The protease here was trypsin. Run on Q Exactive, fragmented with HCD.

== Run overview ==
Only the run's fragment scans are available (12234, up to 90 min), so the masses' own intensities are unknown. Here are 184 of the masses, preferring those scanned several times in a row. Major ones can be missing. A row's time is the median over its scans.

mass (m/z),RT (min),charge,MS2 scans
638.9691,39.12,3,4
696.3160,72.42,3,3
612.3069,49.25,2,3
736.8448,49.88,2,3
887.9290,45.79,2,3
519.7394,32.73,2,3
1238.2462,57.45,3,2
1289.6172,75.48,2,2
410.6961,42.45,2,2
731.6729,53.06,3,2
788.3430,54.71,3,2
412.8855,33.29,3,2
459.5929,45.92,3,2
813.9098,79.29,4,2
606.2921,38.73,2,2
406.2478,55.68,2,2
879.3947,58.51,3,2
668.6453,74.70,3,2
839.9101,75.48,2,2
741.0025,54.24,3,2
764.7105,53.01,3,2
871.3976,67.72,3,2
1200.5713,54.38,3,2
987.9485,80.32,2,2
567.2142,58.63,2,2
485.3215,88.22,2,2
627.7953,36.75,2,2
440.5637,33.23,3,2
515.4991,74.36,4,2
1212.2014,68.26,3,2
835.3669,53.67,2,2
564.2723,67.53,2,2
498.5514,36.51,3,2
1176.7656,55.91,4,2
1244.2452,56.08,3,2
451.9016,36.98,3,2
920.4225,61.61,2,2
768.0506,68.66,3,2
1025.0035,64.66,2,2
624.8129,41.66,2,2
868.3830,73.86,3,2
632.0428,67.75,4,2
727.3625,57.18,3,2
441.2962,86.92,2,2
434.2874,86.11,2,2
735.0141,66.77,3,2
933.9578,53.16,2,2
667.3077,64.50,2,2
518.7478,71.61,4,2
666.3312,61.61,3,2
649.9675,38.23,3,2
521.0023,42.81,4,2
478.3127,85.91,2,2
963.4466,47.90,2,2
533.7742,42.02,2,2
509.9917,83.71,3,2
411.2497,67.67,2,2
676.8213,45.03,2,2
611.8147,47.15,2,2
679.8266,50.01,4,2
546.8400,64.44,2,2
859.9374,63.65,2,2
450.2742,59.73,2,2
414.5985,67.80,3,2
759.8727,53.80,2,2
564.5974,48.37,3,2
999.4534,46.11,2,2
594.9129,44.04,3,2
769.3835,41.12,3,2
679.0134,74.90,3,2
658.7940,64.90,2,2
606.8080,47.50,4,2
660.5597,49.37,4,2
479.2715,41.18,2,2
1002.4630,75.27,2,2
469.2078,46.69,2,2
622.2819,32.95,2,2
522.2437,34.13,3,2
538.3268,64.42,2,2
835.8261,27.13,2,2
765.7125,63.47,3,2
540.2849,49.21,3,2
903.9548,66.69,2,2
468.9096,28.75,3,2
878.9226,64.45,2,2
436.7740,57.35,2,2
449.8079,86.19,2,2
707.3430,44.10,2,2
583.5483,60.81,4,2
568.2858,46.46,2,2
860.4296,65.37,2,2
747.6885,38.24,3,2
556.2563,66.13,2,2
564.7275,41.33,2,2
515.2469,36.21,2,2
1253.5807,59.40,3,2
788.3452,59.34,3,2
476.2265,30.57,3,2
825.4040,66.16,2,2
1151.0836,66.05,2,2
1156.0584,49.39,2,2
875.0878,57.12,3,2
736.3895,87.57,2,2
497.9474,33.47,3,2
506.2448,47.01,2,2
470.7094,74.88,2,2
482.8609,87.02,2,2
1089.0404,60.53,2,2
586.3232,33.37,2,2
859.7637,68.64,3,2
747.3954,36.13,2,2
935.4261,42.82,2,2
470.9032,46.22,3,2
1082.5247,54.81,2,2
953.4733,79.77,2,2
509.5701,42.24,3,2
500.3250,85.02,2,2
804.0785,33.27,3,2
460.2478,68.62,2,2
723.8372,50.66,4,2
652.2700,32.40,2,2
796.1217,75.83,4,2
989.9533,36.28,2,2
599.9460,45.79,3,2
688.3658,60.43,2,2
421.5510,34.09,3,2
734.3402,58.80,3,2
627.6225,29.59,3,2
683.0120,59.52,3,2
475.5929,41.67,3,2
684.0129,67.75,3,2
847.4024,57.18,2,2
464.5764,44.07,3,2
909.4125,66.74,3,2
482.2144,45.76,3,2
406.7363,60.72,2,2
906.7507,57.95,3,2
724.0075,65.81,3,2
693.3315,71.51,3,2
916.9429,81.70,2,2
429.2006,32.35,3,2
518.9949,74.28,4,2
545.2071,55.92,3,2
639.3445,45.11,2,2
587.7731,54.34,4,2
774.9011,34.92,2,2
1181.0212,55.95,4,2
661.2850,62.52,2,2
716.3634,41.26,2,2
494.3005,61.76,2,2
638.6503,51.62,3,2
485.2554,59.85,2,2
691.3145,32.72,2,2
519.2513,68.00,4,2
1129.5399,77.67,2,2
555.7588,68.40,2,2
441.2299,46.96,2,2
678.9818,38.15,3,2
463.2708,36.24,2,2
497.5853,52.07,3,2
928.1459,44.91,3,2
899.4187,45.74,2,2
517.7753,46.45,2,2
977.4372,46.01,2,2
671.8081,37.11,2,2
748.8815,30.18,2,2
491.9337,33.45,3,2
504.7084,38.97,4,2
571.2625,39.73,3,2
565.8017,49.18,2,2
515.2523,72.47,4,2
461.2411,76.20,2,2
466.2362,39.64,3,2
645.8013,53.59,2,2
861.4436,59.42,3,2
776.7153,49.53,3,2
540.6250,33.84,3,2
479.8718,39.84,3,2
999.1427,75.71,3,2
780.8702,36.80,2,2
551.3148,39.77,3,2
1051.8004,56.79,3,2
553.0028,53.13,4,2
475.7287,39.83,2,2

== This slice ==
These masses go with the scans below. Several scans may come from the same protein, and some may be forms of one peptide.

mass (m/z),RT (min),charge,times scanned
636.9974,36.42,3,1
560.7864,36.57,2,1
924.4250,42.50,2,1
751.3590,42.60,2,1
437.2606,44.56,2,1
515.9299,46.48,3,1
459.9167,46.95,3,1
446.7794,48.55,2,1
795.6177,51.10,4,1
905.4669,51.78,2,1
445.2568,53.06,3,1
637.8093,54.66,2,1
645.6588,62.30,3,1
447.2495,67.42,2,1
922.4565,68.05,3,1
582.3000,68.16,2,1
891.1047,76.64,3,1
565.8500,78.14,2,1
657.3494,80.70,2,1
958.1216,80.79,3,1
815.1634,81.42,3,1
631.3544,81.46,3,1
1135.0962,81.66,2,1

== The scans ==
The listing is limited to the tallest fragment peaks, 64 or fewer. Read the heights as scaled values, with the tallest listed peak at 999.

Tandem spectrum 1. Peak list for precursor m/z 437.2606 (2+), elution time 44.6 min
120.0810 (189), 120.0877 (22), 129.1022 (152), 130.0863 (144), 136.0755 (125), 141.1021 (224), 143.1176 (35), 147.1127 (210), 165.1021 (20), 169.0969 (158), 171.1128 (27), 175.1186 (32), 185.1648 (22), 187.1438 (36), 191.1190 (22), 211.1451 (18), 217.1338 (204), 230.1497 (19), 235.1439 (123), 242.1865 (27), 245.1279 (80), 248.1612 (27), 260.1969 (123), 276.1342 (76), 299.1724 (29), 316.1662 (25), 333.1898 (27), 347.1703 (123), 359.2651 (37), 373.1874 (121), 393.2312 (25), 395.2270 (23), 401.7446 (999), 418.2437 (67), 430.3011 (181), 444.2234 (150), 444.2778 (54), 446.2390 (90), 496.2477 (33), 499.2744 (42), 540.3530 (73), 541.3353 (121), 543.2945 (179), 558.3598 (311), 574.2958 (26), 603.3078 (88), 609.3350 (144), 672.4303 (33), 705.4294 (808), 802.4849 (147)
Identified fragments:
120.0810	immonium F
129.1022	y1-H2O
130.0863	y1-NH3
141.1021	a2
143.1176	int AV-CO
147.1127	y1
169.0969	b2
171.1128	int AV
217.1338	int PF-CO
242.1865	y2-H2O
245.1279	int PF
260.1969	y2
276.1342	int FQ
299.1724	int QAV
316.1662	b3
347.1703	int FQA
359.2651	y3
373.1874	int PFQ
393.2312	y7-NH3++
401.7446	y7++
430.3011	y4
444.2234	b4
446.2390	int FQAV
541.3353	y5-NH3
543.2945	int PFQAV
558.3598	y5
705.4294	y6
802.4849	y7
Proposed sequence: APFQAVIK 0.90

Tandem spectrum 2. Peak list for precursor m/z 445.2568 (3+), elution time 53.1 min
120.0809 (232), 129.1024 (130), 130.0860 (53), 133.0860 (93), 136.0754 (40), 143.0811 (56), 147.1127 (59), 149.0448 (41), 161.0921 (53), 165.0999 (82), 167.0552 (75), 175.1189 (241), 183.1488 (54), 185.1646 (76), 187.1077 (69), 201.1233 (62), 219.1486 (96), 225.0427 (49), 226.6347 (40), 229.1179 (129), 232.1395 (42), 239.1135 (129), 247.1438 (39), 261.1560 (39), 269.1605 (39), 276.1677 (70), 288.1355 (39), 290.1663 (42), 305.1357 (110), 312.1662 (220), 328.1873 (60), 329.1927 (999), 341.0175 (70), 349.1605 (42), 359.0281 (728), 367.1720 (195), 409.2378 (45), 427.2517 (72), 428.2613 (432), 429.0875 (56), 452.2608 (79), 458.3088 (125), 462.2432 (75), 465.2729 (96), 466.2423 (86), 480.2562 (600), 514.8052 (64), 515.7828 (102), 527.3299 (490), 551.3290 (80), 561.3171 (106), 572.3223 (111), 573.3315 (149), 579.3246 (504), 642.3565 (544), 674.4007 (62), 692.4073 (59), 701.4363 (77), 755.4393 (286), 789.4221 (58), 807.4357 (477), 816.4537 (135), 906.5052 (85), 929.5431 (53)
Identified fragments:
165.0999	y3++
175.1189	y1
201.1233	int LD-CO
229.1179	int LD
232.1395	y2
239.1135	b2
290.1663	b5++
312.1662	y3-NH3
328.1873	int VLD
329.1927	y3
349.1605	b3-H2O
367.1720	b3
427.2517	int VLDV
428.2613	y4
452.2608	a4
462.2432	b4-H2O
480.2562	b4
527.3299	y5
551.3290	a5
561.3171	b5-H2O
579.3246	b5
642.3565	y6
674.4007	b6-H2O
692.4073	b6
755.4393	y7
789.4221	b7-H2O
807.4357	b7
906.5052	b8
Proposed sequence: HTQLVLDVVPGR 0.99

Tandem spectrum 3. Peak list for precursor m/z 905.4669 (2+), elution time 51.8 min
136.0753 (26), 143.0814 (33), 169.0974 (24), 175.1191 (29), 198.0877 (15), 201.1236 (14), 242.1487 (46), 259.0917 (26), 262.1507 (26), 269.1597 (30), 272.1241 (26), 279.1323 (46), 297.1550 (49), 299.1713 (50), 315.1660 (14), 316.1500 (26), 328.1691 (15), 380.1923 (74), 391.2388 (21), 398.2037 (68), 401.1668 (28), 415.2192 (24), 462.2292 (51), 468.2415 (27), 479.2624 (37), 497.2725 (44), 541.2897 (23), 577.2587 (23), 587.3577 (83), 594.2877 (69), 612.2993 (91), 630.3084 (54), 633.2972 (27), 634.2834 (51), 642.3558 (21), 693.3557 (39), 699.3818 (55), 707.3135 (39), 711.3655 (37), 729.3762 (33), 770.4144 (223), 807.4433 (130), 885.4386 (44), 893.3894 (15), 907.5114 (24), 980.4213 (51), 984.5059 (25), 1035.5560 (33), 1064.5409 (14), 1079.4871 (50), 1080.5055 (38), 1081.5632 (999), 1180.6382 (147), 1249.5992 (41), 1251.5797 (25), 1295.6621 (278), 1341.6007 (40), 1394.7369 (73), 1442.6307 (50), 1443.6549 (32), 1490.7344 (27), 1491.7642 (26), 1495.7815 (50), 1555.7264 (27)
Identified fragments:
175.1191	y1
198.0877	b3-H2O
201.1236	int VT
242.1487	int QL
297.1550	b4-H2O
315.1660	b4
316.1500	int TVD
398.2037	b5-H2O
415.2192	int VTVD
468.2415	int PQLE
497.2725	b6-H2O
541.2897	y10++
612.2993	b7-H2O
630.3084	b7
642.3558	y5
699.3818	y6
711.3655	b8-H2O
729.3762	b8
770.4144	y7
885.4386	y8
984.5059	y9
1064.5409	y10-NH3
1081.5632	y10
1180.6382	y11
1295.6621	y12
1394.7369	y13
1495.7815	y14
Proposed sequence: AGSVTVDVPVDAGPQLER 0.99

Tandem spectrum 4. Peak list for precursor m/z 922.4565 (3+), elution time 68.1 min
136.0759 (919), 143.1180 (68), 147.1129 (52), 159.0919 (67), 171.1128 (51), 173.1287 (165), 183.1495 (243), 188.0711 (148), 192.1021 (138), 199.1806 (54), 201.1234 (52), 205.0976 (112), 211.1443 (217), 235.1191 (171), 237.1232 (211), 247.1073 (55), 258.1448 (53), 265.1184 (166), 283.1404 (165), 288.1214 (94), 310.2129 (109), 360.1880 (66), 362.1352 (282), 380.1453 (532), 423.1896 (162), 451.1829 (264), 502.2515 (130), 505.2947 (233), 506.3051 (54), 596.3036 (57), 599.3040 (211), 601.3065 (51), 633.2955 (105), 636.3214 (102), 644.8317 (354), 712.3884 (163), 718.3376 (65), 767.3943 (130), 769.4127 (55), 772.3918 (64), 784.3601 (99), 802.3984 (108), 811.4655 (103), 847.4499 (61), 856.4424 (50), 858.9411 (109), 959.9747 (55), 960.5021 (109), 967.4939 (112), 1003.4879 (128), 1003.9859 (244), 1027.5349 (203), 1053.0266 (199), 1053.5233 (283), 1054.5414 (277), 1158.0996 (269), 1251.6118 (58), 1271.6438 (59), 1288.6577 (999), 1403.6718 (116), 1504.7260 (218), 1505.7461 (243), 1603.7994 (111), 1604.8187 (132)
Identified fragments:
136.0759	immonium Y
143.1180	int GL-CO
147.1129	y1
171.1128	int GL
183.1495	int PI-CO
201.1234	y4-NH3++
211.1443	int PI
235.1191	int PH
237.1232	a2
247.1073	b2-H2O
258.1448	int SGL
265.1184	b2
288.1214	int TDA
310.2129	int PIV
362.1352	b3-H2O
380.1453	b3
423.1896	a4
451.1829	b4
505.2947	y5
596.3036	y11++
599.3040	int PIVSSD
636.3214	y12-NH3++
644.8317	y12++
767.3943	y7
802.3984	y15++
858.9411	y16++
959.9747	y18++
1003.4879	y19++
1003.9859	y19++ M+1
1053.0266	y20++
1053.5233	y20++ M+1
1054.5414	y10
1158.0996	y22++
1288.6577	y12
1403.6718	y13
1504.7260	y14
1603.7994	y15
Proposed sequence: YTDAPIVSSDIVTDPHSSIFDSGLTK 0.99

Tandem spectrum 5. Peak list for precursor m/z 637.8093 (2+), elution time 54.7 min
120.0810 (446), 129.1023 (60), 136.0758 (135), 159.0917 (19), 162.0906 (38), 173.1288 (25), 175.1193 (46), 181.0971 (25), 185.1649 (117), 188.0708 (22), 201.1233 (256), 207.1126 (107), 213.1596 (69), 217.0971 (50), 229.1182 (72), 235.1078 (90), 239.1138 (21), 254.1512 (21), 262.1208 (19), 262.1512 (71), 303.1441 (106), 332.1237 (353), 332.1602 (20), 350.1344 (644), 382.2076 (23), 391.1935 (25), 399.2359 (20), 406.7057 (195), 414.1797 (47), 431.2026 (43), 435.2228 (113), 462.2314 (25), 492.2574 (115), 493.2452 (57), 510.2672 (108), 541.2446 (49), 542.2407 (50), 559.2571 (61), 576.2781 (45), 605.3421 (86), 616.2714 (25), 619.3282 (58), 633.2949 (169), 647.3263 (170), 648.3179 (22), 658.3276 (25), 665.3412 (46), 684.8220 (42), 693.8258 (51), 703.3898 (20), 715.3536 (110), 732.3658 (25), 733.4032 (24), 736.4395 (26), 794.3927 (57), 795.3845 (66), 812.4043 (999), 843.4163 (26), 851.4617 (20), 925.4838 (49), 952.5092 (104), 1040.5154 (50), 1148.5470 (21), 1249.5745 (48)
Identified fragments:
120.0810	immonium F
201.1233	int DL-CO
207.1126	a2
217.0971	b2-H2O
229.1182	int DL
235.1078	b2
254.1512	int PGV
303.1441	y2
332.1237	b3-H2O
350.1344	b3
382.2076	int PGVQ
406.7057	y7++
414.1797	y3-NH3
431.2026	y3
510.2672	int PGVQQ
542.2407	y4-NH3
559.2571	y4
647.3263	int PGVQQH
658.3276	y5
715.3536	y6
795.3845	y7-NH3
812.4043	y7
925.4838	y8
1040.5154	y9
Proposed sequence: FSDLPGVQQHF 0.99

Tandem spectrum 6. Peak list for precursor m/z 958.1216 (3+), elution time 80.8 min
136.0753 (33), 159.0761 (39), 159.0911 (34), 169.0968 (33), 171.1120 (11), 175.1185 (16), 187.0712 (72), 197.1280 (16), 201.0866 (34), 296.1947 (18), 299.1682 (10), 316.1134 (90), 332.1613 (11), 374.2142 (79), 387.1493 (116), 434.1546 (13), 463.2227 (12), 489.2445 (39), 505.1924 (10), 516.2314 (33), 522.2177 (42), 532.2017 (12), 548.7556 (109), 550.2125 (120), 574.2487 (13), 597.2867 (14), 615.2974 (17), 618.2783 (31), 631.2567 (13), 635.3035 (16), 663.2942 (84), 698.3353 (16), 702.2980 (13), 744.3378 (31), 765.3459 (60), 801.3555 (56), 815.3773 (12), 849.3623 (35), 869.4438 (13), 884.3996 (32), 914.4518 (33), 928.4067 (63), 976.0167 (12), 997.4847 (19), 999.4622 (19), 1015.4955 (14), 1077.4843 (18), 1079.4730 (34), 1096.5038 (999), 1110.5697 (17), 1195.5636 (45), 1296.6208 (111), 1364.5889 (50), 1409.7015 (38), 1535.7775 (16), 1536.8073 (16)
Identified fragments:
136.0753	immonium Y
159.0761	a2
169.0968	int PA
171.1120	int LG
175.1185	y1
187.0712	b2
197.1280	int VP
201.0866	int AE
316.1134	b3
332.1613	int PAY
374.2142	y3
387.1493	b4
489.2445	y4
522.2177	a5
532.2017	b5-H2O
548.7556	y9++
550.2125	b5
618.2783	y5
635.3035	a6
663.2942	b6
702.2980	b7-H2O
765.3459	y6
849.3623	b8
928.4067	y7
999.4622	y8
1077.4843	b10
1079.4730	y9-NH3
1096.5038	y9
1195.5636	y10
1296.6208	y11
1364.5889	b13
1409.7015	y12
Proposed sequence: DAEAYLGEDITDAVITVPAYFEDAQR 0.99

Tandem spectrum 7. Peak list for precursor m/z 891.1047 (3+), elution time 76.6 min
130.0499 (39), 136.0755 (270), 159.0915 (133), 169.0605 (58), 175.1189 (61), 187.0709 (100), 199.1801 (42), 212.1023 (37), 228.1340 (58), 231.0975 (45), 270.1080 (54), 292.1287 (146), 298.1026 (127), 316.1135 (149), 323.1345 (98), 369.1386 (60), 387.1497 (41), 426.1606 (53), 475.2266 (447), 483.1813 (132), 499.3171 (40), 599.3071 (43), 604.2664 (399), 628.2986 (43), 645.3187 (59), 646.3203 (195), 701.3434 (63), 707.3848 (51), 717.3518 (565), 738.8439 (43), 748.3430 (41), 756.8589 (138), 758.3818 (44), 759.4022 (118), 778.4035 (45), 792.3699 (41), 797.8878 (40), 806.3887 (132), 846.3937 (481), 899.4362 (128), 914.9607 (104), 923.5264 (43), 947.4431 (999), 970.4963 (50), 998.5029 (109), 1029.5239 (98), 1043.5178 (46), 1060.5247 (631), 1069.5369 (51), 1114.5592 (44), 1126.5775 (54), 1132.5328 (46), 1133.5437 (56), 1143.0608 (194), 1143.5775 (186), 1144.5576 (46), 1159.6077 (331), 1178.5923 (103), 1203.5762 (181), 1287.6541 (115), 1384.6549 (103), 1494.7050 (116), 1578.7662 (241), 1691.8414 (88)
Identified fragments:
136.0755	immonium Y
169.0605	b2-H2O
175.1189	y1
187.0709	b2
228.1340	int QV
231.0975	int TE
292.1287	int YQ
298.1026	b3-H2O
316.1135	b3
369.1386	b4-H2O
387.1497	b4
426.1606	b5-H2O
475.2266	y4
483.1813	b6-H2O
604.2664	y5
717.3518	y6
748.3430	b15-NH3++
756.8589	b15++
797.8878	b16-NH3++
806.3887	b16++
846.3937	y7
914.9607	y16++
947.4431	y8
1029.5239	y18++
1060.5247	y9
1114.5592	y20++
1132.5328	b12-H2O
1133.5437	b12-H2O M+1
1159.6077	y10
1178.5923	y22++
1203.5762	b13-H2O
1287.6541	y11
1384.6549	b14
1494.7050	b15-H2O
1578.7662	y14
1691.8414	y15
Proposed sequence: EGEAGGITQHIGAYQVLTELEGNER 0.99

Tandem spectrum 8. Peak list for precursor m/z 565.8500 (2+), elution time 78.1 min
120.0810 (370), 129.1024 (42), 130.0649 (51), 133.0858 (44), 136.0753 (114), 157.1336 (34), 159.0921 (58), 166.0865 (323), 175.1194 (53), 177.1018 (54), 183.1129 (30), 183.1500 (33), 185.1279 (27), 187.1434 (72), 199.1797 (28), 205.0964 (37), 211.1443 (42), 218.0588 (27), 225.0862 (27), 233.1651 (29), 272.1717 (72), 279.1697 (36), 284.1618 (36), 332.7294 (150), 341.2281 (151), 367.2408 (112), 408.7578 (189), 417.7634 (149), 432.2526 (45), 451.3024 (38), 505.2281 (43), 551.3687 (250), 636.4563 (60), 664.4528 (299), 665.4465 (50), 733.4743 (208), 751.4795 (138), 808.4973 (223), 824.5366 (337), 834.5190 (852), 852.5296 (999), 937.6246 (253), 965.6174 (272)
Identified fragments:
120.0810	immonium F
157.1336	a2
166.0865	y1
183.1500	int PL-CO
185.1279	b2
211.1443	int PL
279.1697	y2
332.7294	b6++
341.2281	b3
367.2408	b7-H2O++
417.7634	b8-H2O++
551.3687	b5
636.4563	a6
664.4528	b6
733.4743	b7-H2O
751.4795	b7
824.5366	a8
834.5190	b8-H2O
852.5296	b8
937.6246	a9
965.6174	b9
Proposed sequence: IARPLLSTIF 0.99

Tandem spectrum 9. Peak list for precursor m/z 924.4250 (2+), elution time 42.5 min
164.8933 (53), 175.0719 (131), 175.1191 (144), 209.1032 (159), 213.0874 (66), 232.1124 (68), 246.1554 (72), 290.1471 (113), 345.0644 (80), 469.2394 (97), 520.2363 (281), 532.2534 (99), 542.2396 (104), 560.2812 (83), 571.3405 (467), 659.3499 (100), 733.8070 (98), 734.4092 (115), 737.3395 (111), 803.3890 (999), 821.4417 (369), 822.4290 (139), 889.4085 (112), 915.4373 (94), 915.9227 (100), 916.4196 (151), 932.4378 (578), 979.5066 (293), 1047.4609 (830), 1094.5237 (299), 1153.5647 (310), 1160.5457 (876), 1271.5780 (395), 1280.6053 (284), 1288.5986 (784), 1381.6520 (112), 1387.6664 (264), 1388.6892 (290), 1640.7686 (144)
Identified fragments:
175.1191	y1
290.1471	y2
520.2363	y4
542.2396	b6-H2O
803.3890	y7
915.9227	precursor-NH3++
916.4196	b9
932.4378	y8
1047.4609	y9
1160.5457	y10
1271.5780	y11-NH3
1288.5986	y11
1387.6664	y12
Proposed sequence: AGATC[Carbamidomethyl]VQLDEPSVTEDR 0.99

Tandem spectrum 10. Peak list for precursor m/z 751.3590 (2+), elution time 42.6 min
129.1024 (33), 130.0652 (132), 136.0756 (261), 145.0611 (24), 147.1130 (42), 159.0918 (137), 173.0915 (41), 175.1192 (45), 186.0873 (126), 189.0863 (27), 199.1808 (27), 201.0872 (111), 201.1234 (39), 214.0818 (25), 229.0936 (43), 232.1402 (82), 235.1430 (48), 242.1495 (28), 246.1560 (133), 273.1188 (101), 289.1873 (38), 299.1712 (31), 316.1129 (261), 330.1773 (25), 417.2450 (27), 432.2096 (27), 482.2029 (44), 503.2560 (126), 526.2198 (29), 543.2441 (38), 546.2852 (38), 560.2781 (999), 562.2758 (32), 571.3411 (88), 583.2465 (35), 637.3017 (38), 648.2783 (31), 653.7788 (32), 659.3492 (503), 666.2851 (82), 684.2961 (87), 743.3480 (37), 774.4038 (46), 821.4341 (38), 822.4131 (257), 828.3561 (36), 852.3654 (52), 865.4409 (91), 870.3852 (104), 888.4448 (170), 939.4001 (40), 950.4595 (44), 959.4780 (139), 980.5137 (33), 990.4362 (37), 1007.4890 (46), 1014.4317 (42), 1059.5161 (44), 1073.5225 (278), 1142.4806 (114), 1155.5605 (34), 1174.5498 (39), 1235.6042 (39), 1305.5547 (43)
Identified fragments:
129.1024	y1-H2O
147.1130	y1
173.0915	a2
201.0872	b2
201.1234	y2-NH3
289.1873	y3
299.1712	int LNA
316.1129	b3
417.2450	y4
526.2198	b5-NH3
543.2441	b5
546.2852	y5
774.4038	y7
888.4448	y8
939.4001	b9-NH3
959.4780	y9
1073.5225	y10
Proposed sequence: AEDLNANDIEQAAK 0.99

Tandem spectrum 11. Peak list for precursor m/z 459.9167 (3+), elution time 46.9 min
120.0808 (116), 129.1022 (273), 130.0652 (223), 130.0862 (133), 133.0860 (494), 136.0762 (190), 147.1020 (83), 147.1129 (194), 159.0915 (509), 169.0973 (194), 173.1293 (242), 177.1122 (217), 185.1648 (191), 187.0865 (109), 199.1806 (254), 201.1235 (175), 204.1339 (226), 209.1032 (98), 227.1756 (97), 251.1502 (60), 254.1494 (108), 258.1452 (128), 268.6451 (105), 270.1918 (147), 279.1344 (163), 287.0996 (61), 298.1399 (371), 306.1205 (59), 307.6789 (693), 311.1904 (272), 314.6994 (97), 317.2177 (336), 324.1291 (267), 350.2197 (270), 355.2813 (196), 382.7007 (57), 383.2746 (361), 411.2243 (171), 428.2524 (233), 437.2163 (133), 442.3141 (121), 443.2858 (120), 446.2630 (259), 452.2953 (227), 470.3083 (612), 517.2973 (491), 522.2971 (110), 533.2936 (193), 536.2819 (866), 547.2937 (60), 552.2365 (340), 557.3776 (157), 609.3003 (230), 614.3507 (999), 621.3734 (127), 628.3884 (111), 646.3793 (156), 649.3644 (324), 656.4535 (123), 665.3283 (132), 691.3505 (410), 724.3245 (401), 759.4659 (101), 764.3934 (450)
Identified fragments:
129.1022	y1-H2O
130.0862	y1-NH3
147.1129	y1
185.1648	a2
204.1339	y2
268.6451	b5++
298.1399	int PAE
307.6789	y6++
317.2177	y3
324.1291	int HAD
350.2197	b3
382.7007	b7++
411.2243	int PAEI
428.2524	y4-H2O
437.2163	int IHAD
446.2630	y4
517.2973	y5
536.2819	b5
614.3507	y6
621.3734	a6
649.3644	b6
764.3934	b7
Proposed sequence: VIHADIDPAEIGK 0.99

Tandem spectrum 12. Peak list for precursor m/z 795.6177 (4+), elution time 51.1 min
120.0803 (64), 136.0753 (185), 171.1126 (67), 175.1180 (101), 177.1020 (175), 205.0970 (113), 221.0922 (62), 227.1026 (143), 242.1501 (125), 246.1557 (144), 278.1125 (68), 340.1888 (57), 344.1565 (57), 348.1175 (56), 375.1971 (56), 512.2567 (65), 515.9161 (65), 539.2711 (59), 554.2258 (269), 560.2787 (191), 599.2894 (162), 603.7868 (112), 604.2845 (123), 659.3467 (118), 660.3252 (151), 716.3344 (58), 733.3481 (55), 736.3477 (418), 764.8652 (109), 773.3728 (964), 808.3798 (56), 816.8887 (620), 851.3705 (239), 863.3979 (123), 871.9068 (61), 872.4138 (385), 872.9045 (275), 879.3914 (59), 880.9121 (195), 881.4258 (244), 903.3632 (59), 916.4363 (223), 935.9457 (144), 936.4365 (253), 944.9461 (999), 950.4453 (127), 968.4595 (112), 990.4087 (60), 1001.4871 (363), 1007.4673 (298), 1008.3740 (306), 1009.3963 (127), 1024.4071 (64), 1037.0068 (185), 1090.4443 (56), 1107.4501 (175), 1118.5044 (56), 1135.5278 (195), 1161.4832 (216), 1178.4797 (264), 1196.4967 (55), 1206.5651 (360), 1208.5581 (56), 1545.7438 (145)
Identified fragments:
120.0803	immonium F
171.1126	int VA
175.1180	y1
177.1020	a2
205.0970	b2
227.1026	int PE
242.1501	int AIG
246.1557	y2
340.1888	int PEI
344.1565	int GAQS
375.1971	y3
512.2567	y4
515.9161	y14+++
599.2894	y5
603.7868	y11++
604.2845	y11++ M+1
660.3252	y12++
716.3344	y13-NH3++
736.3477	y6
764.8652	y14-NH3++
773.3728	y14++
808.3798	y15-NH3++
816.8887	y15++
851.3705	y7
871.9068	y16-H2O++
872.4138	y16-NH3++
880.9121	y16++
916.4363	y17++
935.9457	y18-H2O++
936.4365	y18-NH3++
944.9461	y18++
950.4453	y8
1001.4871	y19++
1007.4673	y9
1008.3740	b10
1037.0068	y20++
1107.4501	b11
1118.5044	y10-NH3
1135.5278	y10
1178.4797	b12
1206.5651	y11
1545.7438	y14
Proposed sequence: GFDGNSC[Carbamidomethyl]GVNVAIGAQSPEIAQGVDHSHEAR 0.99

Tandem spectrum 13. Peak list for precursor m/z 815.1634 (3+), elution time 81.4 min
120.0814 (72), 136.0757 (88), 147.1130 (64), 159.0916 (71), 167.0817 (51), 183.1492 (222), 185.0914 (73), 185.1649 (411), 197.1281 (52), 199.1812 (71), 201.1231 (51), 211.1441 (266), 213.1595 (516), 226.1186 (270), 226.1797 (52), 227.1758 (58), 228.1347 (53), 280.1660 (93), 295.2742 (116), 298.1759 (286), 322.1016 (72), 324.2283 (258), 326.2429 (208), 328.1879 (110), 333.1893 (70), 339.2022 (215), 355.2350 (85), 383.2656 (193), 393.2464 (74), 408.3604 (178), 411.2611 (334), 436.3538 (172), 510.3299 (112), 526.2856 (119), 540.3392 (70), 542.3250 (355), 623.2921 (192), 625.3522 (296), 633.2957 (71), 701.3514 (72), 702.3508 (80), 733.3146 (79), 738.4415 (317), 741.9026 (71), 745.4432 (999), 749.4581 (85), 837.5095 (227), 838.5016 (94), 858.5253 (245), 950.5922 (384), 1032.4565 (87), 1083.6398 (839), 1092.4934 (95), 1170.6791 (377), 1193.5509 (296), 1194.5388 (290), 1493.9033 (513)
Identified fragments:
147.1130	y1
167.0817	int PS-H2O
183.1492	int IP-CO
185.0914	int PS
185.1649	a2
199.1812	int II-CO
201.1231	int SL
211.1441	int IP
213.1595	b2
226.1186	int PQ
227.1758	int II
280.1660	int PSL-H2O
298.1759	int PSL
324.2283	int LIP
326.2429	b3
328.1879	int IVD
339.2022	int PQL
411.2611	int PSLI
540.3392	b5
542.3250	y10++
738.4415	y14-H2O++
745.4432	y7
837.5095	b8
858.5253	y8
950.5922	b9
1083.6398	y10
1170.6791	y11
1493.9033	y14
Proposed sequence: VIIVDPSLIPLLSPQLPSLTTVK 0.90

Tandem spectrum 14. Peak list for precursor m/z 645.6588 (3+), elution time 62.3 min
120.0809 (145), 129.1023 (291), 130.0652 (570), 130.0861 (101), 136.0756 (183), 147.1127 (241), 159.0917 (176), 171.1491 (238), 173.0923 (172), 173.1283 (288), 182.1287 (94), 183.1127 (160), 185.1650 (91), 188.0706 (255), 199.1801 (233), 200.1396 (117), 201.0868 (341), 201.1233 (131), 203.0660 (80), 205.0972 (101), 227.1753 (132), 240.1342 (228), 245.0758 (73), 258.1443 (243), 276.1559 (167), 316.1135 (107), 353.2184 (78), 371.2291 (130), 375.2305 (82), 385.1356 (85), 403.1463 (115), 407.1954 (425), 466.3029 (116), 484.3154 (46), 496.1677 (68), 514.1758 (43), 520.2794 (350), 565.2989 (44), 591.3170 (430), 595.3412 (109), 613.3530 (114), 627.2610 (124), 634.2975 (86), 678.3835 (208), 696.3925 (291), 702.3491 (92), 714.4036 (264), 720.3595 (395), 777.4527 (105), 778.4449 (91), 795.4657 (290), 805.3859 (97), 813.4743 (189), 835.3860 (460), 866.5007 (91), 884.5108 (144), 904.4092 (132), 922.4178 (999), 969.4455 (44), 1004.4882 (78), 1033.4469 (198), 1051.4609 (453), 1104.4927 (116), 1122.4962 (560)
Identified fragments:
129.1023	y1-H2O
130.0861	y1-NH3
147.1127	y1
173.0923	int AE-CO
173.1283	int TV-CO
183.1127	int TV-H2O
199.1801	int LL-CO
201.0868	int AE
201.1233	int TV
203.0660	int SD
227.1753	int LL
240.1342	b2-H2O
245.0758	int DE
258.1443	b2
276.1559	y2
316.1135	int DEA
353.2184	b3-H2O
371.2291	b3
403.1463	int AESD
407.1954	y3
466.3029	b4-H2O
484.3154	b4
520.2794	y4
591.3170	y5
595.3412	b5-H2O
613.3530	b5
696.3925	b6-H2O
702.3491	y6-H2O
714.4036	b6
720.3595	y6
795.4657	b7-H2O
813.4743	b7
835.3860	y7
866.5007	b8-H2O
884.5108	b8
904.4092	y8-H2O
922.4178	y8
1033.4469	y9-H2O
1051.4609	y9
1104.4927	y10-H2O
1122.4962	y10
Proposed sequence: EKLLETVAESDEALMEK 0.99

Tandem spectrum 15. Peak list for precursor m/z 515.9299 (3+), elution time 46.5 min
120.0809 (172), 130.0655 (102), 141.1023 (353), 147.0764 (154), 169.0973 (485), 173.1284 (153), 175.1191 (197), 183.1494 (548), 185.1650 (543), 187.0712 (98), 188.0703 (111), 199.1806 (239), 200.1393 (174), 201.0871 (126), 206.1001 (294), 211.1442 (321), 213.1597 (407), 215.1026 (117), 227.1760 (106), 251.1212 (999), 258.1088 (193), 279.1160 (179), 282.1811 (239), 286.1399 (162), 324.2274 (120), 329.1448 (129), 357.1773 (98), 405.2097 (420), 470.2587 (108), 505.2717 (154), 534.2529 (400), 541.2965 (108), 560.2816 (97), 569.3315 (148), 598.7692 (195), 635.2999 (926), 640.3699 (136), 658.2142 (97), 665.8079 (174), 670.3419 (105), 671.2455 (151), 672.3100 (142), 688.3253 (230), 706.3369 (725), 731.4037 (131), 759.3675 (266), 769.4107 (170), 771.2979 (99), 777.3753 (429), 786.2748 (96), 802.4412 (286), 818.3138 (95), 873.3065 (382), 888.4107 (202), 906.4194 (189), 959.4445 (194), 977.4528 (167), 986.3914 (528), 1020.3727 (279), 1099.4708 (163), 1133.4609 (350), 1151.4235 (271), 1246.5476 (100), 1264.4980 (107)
Identified fragments:
175.1191	y1
185.1650	a2
213.1597	b2
258.1088	int DAA
286.1399	int VDA
329.1448	int DAAA
357.1773	int VDAA
405.2097	y3
534.2529	y4
569.3315	b6
635.2999	y5
640.3699	b7
688.3253	y6-H2O
706.3369	y6
759.3675	y7-H2O
769.4107	b8
777.3753	y7
888.4107	y8-H2O
906.4194	y8
959.4445	y9-H2O
977.4528	y9
Proposed sequence: VLVDAAAEAATETER 0.99

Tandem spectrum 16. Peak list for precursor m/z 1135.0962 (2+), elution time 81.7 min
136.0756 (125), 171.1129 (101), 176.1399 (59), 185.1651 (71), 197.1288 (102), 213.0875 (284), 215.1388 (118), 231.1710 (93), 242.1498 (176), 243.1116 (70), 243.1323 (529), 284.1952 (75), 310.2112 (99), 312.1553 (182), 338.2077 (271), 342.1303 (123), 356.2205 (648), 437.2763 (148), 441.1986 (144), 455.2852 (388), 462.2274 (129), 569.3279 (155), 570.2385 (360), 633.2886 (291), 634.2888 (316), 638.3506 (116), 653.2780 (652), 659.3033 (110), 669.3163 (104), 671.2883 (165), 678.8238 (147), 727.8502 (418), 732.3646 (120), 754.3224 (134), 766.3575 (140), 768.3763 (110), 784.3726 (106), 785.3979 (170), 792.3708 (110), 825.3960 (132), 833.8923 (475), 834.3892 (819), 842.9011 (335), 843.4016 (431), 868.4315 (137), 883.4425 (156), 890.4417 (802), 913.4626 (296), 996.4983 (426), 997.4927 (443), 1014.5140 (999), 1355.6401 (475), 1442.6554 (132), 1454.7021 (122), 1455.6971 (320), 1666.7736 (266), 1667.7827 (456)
Identified fragments:
171.1129	int VA
213.0875	int PD
215.1388	a2
231.1710	y2
242.1498	int VAA
243.1323	b2
284.1952	y3-H2O
338.2077	b3-H2O
342.1303	int PDE
356.2205	b3
437.2763	b4-H2O
441.1986	int PDEV
455.2852	b4
569.3279	b5
570.2385	int PDEVE
638.3506	b6-H2O
671.2883	int PDEVET
768.3763	b7-NH3
785.3979	b7
913.4626	b8
996.4983	b9-H2O
997.4927	b9-NH3
1014.5140	b9
1355.6401	b12
1454.7021	b13
1666.7736	b15-H2O
1667.7827	b15-NH3
Proposed sequence: ELIVNSEQTPDEVETLVAAVL 0.99

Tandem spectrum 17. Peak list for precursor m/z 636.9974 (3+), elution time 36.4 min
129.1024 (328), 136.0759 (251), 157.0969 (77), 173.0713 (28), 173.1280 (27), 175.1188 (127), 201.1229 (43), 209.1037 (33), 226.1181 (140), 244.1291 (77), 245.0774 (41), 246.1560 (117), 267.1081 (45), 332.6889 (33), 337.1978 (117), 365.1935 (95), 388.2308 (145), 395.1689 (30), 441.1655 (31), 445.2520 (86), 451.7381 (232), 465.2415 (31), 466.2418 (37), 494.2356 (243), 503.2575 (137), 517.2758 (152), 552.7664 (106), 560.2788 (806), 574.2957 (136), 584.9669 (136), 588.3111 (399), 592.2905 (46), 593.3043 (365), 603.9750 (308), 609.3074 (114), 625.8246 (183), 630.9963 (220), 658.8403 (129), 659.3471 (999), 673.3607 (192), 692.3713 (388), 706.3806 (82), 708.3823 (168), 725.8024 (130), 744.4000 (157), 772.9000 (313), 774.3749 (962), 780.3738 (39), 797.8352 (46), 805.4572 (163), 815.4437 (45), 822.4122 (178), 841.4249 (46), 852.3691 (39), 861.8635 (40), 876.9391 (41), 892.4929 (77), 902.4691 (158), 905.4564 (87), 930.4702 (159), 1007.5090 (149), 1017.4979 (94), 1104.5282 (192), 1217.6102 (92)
Identified fragments:
129.1024	a2
157.0969	b2
173.1280	int LS-CO
175.1188	y1
201.1229	int LS
209.1037	int AH
244.1291	int DK
267.1081	int HE
337.1978	a4
365.1935	b4
388.2308	y3
395.1689	int GAHE
451.7381	y8++
466.2418	a5
494.2356	b5
517.2758	y4
552.7664	y10++
584.9669	y16+++
588.3111	y5
593.3043	b6
603.9750	y17+++
609.3074	y11++
625.8246	b12++
630.9963	precursor-H2O+++
658.8403	y12++
659.3471	y6
692.3713	b7
708.3823	y13++
772.9000	y14++
774.3749	y7
805.4572	b8
841.4249	y15++
876.9391	y16++
892.4929	b9
902.4691	y8
905.4564	y17++
1007.5090	b10
1017.4979	y9
1104.5282	y10
1217.6102	y11
Proposed sequence: VGAHEVVLSDKDAAENVR 0.99

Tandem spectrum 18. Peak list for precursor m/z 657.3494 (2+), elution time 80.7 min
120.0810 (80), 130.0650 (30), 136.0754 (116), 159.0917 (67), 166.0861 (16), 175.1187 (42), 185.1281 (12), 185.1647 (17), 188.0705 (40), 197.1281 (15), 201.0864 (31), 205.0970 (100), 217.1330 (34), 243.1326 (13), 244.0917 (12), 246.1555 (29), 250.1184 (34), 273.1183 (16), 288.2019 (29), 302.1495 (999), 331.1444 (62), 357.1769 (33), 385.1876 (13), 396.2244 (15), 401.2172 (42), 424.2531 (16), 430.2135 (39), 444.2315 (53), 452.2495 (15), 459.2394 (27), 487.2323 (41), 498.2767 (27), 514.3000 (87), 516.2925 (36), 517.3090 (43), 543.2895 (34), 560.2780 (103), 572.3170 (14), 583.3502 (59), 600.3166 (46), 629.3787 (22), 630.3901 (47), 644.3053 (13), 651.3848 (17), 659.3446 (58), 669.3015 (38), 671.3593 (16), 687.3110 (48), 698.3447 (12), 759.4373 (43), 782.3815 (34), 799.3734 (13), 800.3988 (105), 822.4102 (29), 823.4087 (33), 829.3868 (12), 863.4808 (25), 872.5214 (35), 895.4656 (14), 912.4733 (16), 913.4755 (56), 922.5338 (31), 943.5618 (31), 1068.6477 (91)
Identified fragments:
159.0917	immonium W
185.1281	int AI
197.1281	int VP
201.0864	b2
205.0970	y1
302.1495	y2
331.1444	int C[Carbamidomethyl]GL
401.2172	y3
430.2135	int IGVC[Carbamidomethyl]
452.2495	b5-H2O
514.3000	y4
669.3015	b7-H2O
687.3110	b7
782.3815	b8-H2O
800.3988	b8
895.4656	b9-H2O
913.4755	b9
Proposed sequence: EAIGVC[Carbamidomethyl]GLIVPW 0.99

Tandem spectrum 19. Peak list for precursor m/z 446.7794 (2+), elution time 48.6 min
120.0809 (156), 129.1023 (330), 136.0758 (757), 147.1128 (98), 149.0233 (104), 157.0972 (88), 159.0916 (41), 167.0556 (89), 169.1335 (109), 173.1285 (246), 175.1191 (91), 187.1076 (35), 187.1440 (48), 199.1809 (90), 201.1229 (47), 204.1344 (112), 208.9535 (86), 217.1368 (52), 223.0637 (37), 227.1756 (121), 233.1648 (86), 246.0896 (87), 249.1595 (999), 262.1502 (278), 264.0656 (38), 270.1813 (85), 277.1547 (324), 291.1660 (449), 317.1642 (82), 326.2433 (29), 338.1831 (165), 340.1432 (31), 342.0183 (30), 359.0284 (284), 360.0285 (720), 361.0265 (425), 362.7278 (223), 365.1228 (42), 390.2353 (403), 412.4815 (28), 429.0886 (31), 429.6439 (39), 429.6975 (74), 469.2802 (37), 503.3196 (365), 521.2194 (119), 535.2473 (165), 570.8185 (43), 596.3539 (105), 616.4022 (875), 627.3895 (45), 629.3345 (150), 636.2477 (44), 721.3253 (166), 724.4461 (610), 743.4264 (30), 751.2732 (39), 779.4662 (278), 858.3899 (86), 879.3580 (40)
Identified fragments:
129.1023	y1-H2O
136.0758	immonium Y
147.1128	y1
187.1076	y2-NH3
199.1809	int II-CO
204.1344	y2
227.1756	int II
249.1595	a2
277.1547	b2
291.1660	y3
326.2433	int IIV
390.2353	b3
503.3196	b4
616.4022	y6
779.4662	y7
Proposed sequence: LYIIVSGK 0.99

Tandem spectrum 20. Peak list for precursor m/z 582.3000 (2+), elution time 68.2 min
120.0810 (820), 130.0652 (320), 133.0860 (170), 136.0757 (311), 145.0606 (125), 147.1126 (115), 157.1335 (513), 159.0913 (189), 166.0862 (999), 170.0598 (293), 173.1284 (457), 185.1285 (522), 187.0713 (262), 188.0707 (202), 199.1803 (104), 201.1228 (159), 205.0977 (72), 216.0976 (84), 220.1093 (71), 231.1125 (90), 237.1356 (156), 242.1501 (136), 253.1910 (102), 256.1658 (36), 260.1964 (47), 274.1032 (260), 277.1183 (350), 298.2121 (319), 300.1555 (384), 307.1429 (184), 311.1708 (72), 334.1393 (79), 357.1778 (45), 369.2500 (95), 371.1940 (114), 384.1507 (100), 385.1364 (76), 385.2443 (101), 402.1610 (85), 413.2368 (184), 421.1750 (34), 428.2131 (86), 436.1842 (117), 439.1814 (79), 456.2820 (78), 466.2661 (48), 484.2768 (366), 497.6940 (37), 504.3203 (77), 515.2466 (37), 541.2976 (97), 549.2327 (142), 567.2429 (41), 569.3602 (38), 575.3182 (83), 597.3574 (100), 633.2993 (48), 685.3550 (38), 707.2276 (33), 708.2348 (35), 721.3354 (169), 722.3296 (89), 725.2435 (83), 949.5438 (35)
Identified fragments:
120.0810	immonium F
145.0606	int SG
157.1335	a2
166.0862	y1
185.1285	b2
187.0713	int AD
216.0976	int QS
242.1501	int IQ
274.1032	int SGE
277.1183	y2-H2O
298.2121	b3
300.1555	int LAD
334.1393	y3-H2O
357.1778	int DIQ
369.2500	b4
402.1610	int QSGE
413.2368	int ILAD
421.1750	y4-H2O
428.2131	int ADIQ
439.1814	y4
456.2820	a5
466.2661	b5-H2O
484.2768	b5
549.2327	y5-H2O
567.2429	y5
597.3574	b6
Proposed sequence: AILADIQSGEF 0.99

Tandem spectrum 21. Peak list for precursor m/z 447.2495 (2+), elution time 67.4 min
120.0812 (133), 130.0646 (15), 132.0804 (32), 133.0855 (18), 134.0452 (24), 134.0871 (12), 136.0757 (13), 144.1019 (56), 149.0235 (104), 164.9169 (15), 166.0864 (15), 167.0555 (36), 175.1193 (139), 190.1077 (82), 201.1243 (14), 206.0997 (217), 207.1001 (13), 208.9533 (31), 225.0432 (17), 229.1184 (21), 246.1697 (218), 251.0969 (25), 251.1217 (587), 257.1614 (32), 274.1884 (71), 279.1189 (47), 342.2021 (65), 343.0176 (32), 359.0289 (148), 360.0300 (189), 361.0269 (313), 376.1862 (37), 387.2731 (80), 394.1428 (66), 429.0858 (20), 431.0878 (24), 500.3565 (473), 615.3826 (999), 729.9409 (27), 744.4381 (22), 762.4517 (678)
Identified fragments:
120.0812	immonium F
175.1193	y1
201.1243	int DL-CO
229.1184	int DL
251.1217	a2
257.1614	y2-NH3
274.1884	y2
279.1189	b2
342.2021	int DLL
376.1862	int FDL
387.2731	y3
394.1428	b3
500.3565	y4
615.3826	y5
744.4381	y6-H2O
762.4517	y6
Proposed sequence: MFDLLVR 0.99

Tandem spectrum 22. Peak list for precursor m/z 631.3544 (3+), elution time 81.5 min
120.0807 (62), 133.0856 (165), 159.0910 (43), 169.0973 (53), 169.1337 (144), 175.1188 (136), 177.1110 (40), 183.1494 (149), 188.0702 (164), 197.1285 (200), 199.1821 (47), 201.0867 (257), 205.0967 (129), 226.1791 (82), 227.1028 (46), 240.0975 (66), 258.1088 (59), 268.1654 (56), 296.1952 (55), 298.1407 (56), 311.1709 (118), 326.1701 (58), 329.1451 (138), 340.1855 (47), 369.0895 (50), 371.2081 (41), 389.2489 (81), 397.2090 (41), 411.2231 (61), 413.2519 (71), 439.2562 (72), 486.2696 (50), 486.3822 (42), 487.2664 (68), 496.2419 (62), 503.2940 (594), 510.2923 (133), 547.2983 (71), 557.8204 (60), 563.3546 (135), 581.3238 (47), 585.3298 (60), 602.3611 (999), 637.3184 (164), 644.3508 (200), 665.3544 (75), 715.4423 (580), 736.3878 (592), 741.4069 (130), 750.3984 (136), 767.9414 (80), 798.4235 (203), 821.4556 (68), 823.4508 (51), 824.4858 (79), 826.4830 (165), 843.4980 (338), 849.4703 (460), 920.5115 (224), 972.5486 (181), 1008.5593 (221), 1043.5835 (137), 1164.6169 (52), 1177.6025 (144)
Identified fragments:
169.1337	a2
175.1188	y1
197.1285	b2
201.0867	int EA
227.1028	int PE
240.0975	int EQ-H2O
258.1088	int EQ
298.1407	int PEA
326.1701	b3
329.1451	int AEQ
340.1855	int PEL
389.2489	y3
411.2231	int LPEA
413.2519	y7-H2O++
439.2562	b4
486.2696	y4-NH3
503.2940	y4
585.3298	y5-NH3
602.3611	y5
637.3184	int PELPEA
665.3544	b6
715.4423	y6
736.3878	b7
826.4830	y7-NH3
843.4980	y7
849.4703	b8
920.5115	b9
972.5486	y8
1043.5835	y9
1177.6025	b11
Proposed sequence: VPELPEAIAEQLVNTIR 0.99

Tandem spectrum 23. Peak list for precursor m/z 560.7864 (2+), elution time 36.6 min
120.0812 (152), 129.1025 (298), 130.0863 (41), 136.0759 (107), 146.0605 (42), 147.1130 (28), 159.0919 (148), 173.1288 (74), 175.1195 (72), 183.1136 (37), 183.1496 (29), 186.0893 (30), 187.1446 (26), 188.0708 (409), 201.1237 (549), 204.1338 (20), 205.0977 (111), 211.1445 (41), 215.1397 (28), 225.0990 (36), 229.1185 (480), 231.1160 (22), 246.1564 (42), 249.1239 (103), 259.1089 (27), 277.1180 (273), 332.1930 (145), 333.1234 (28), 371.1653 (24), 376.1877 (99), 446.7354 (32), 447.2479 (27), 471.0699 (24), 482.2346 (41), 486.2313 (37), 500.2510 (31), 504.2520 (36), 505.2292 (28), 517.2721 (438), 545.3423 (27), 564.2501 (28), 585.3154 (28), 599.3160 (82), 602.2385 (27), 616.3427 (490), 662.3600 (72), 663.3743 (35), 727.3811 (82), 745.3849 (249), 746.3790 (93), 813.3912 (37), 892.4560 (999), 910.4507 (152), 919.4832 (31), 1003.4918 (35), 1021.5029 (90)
Identified fragments:
120.0812	immonium F
129.1025	y1-H2O
130.0863	y1-NH3
147.1130	y1
186.0893	int GQ
201.1237	a2
229.1185	b2
249.1239	int EF-CO
259.1089	int EF-H2O
277.1180	int EF
332.1930	y3
371.1653	int GQGQ
376.1877	b3
446.7354	y8++
500.2510	y5-NH3
505.2292	b4
517.2721	y5
599.3160	y6-NH3
616.3427	y6
727.3811	y7-H2O
745.3849	y7
892.4560	y8
1003.4918	y9-H2O
1021.5029	y9
Proposed sequence: VEFEVGQGQK 0.99

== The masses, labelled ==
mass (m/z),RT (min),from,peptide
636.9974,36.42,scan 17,VGAHEVVLSDKDAAENVR
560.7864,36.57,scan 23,VEFEVGQGQK
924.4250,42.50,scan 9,AGATC[Carbamidomethyl]VQLDEPSVTEDR
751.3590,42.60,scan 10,AEDLNANDIEQAAK
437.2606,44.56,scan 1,APFQAVIK
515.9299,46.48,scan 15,VLVDAAAEAATETER
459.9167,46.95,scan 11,VIHADIDPAEIGK
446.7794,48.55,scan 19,LYIIVSGK
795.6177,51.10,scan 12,GFDGNSC[Carbamidomethyl]GVNVAIGAQSPEIAQGVDHSHEAR
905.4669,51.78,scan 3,AGSVTVDVPVDAGPQLER
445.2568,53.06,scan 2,HTQLVLDVVPGR
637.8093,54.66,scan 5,FSDLPGVQQHF
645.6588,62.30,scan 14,EKLLETVAESDEALMEK
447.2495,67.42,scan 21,MFDLLVR
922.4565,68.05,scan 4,YTDAPIVSSDIVTDPHSSIFDSGLTK
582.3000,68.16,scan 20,AILADIQSGEF
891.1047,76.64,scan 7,EGEAGGITQHIGAYQVLTELEGNER
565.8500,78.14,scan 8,IARPLLSTIF
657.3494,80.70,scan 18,EAIGVC[Carbamidomethyl]GLIVPW
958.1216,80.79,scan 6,DAEAYLGEDITDAVITVPAYFEDAQR
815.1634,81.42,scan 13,VIIVDPSLIPLLSPQLPSLTTVK
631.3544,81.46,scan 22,VPELPEAIAEQLVNTIR
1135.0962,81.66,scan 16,ELIVNSEQTPDEVETLVAAVL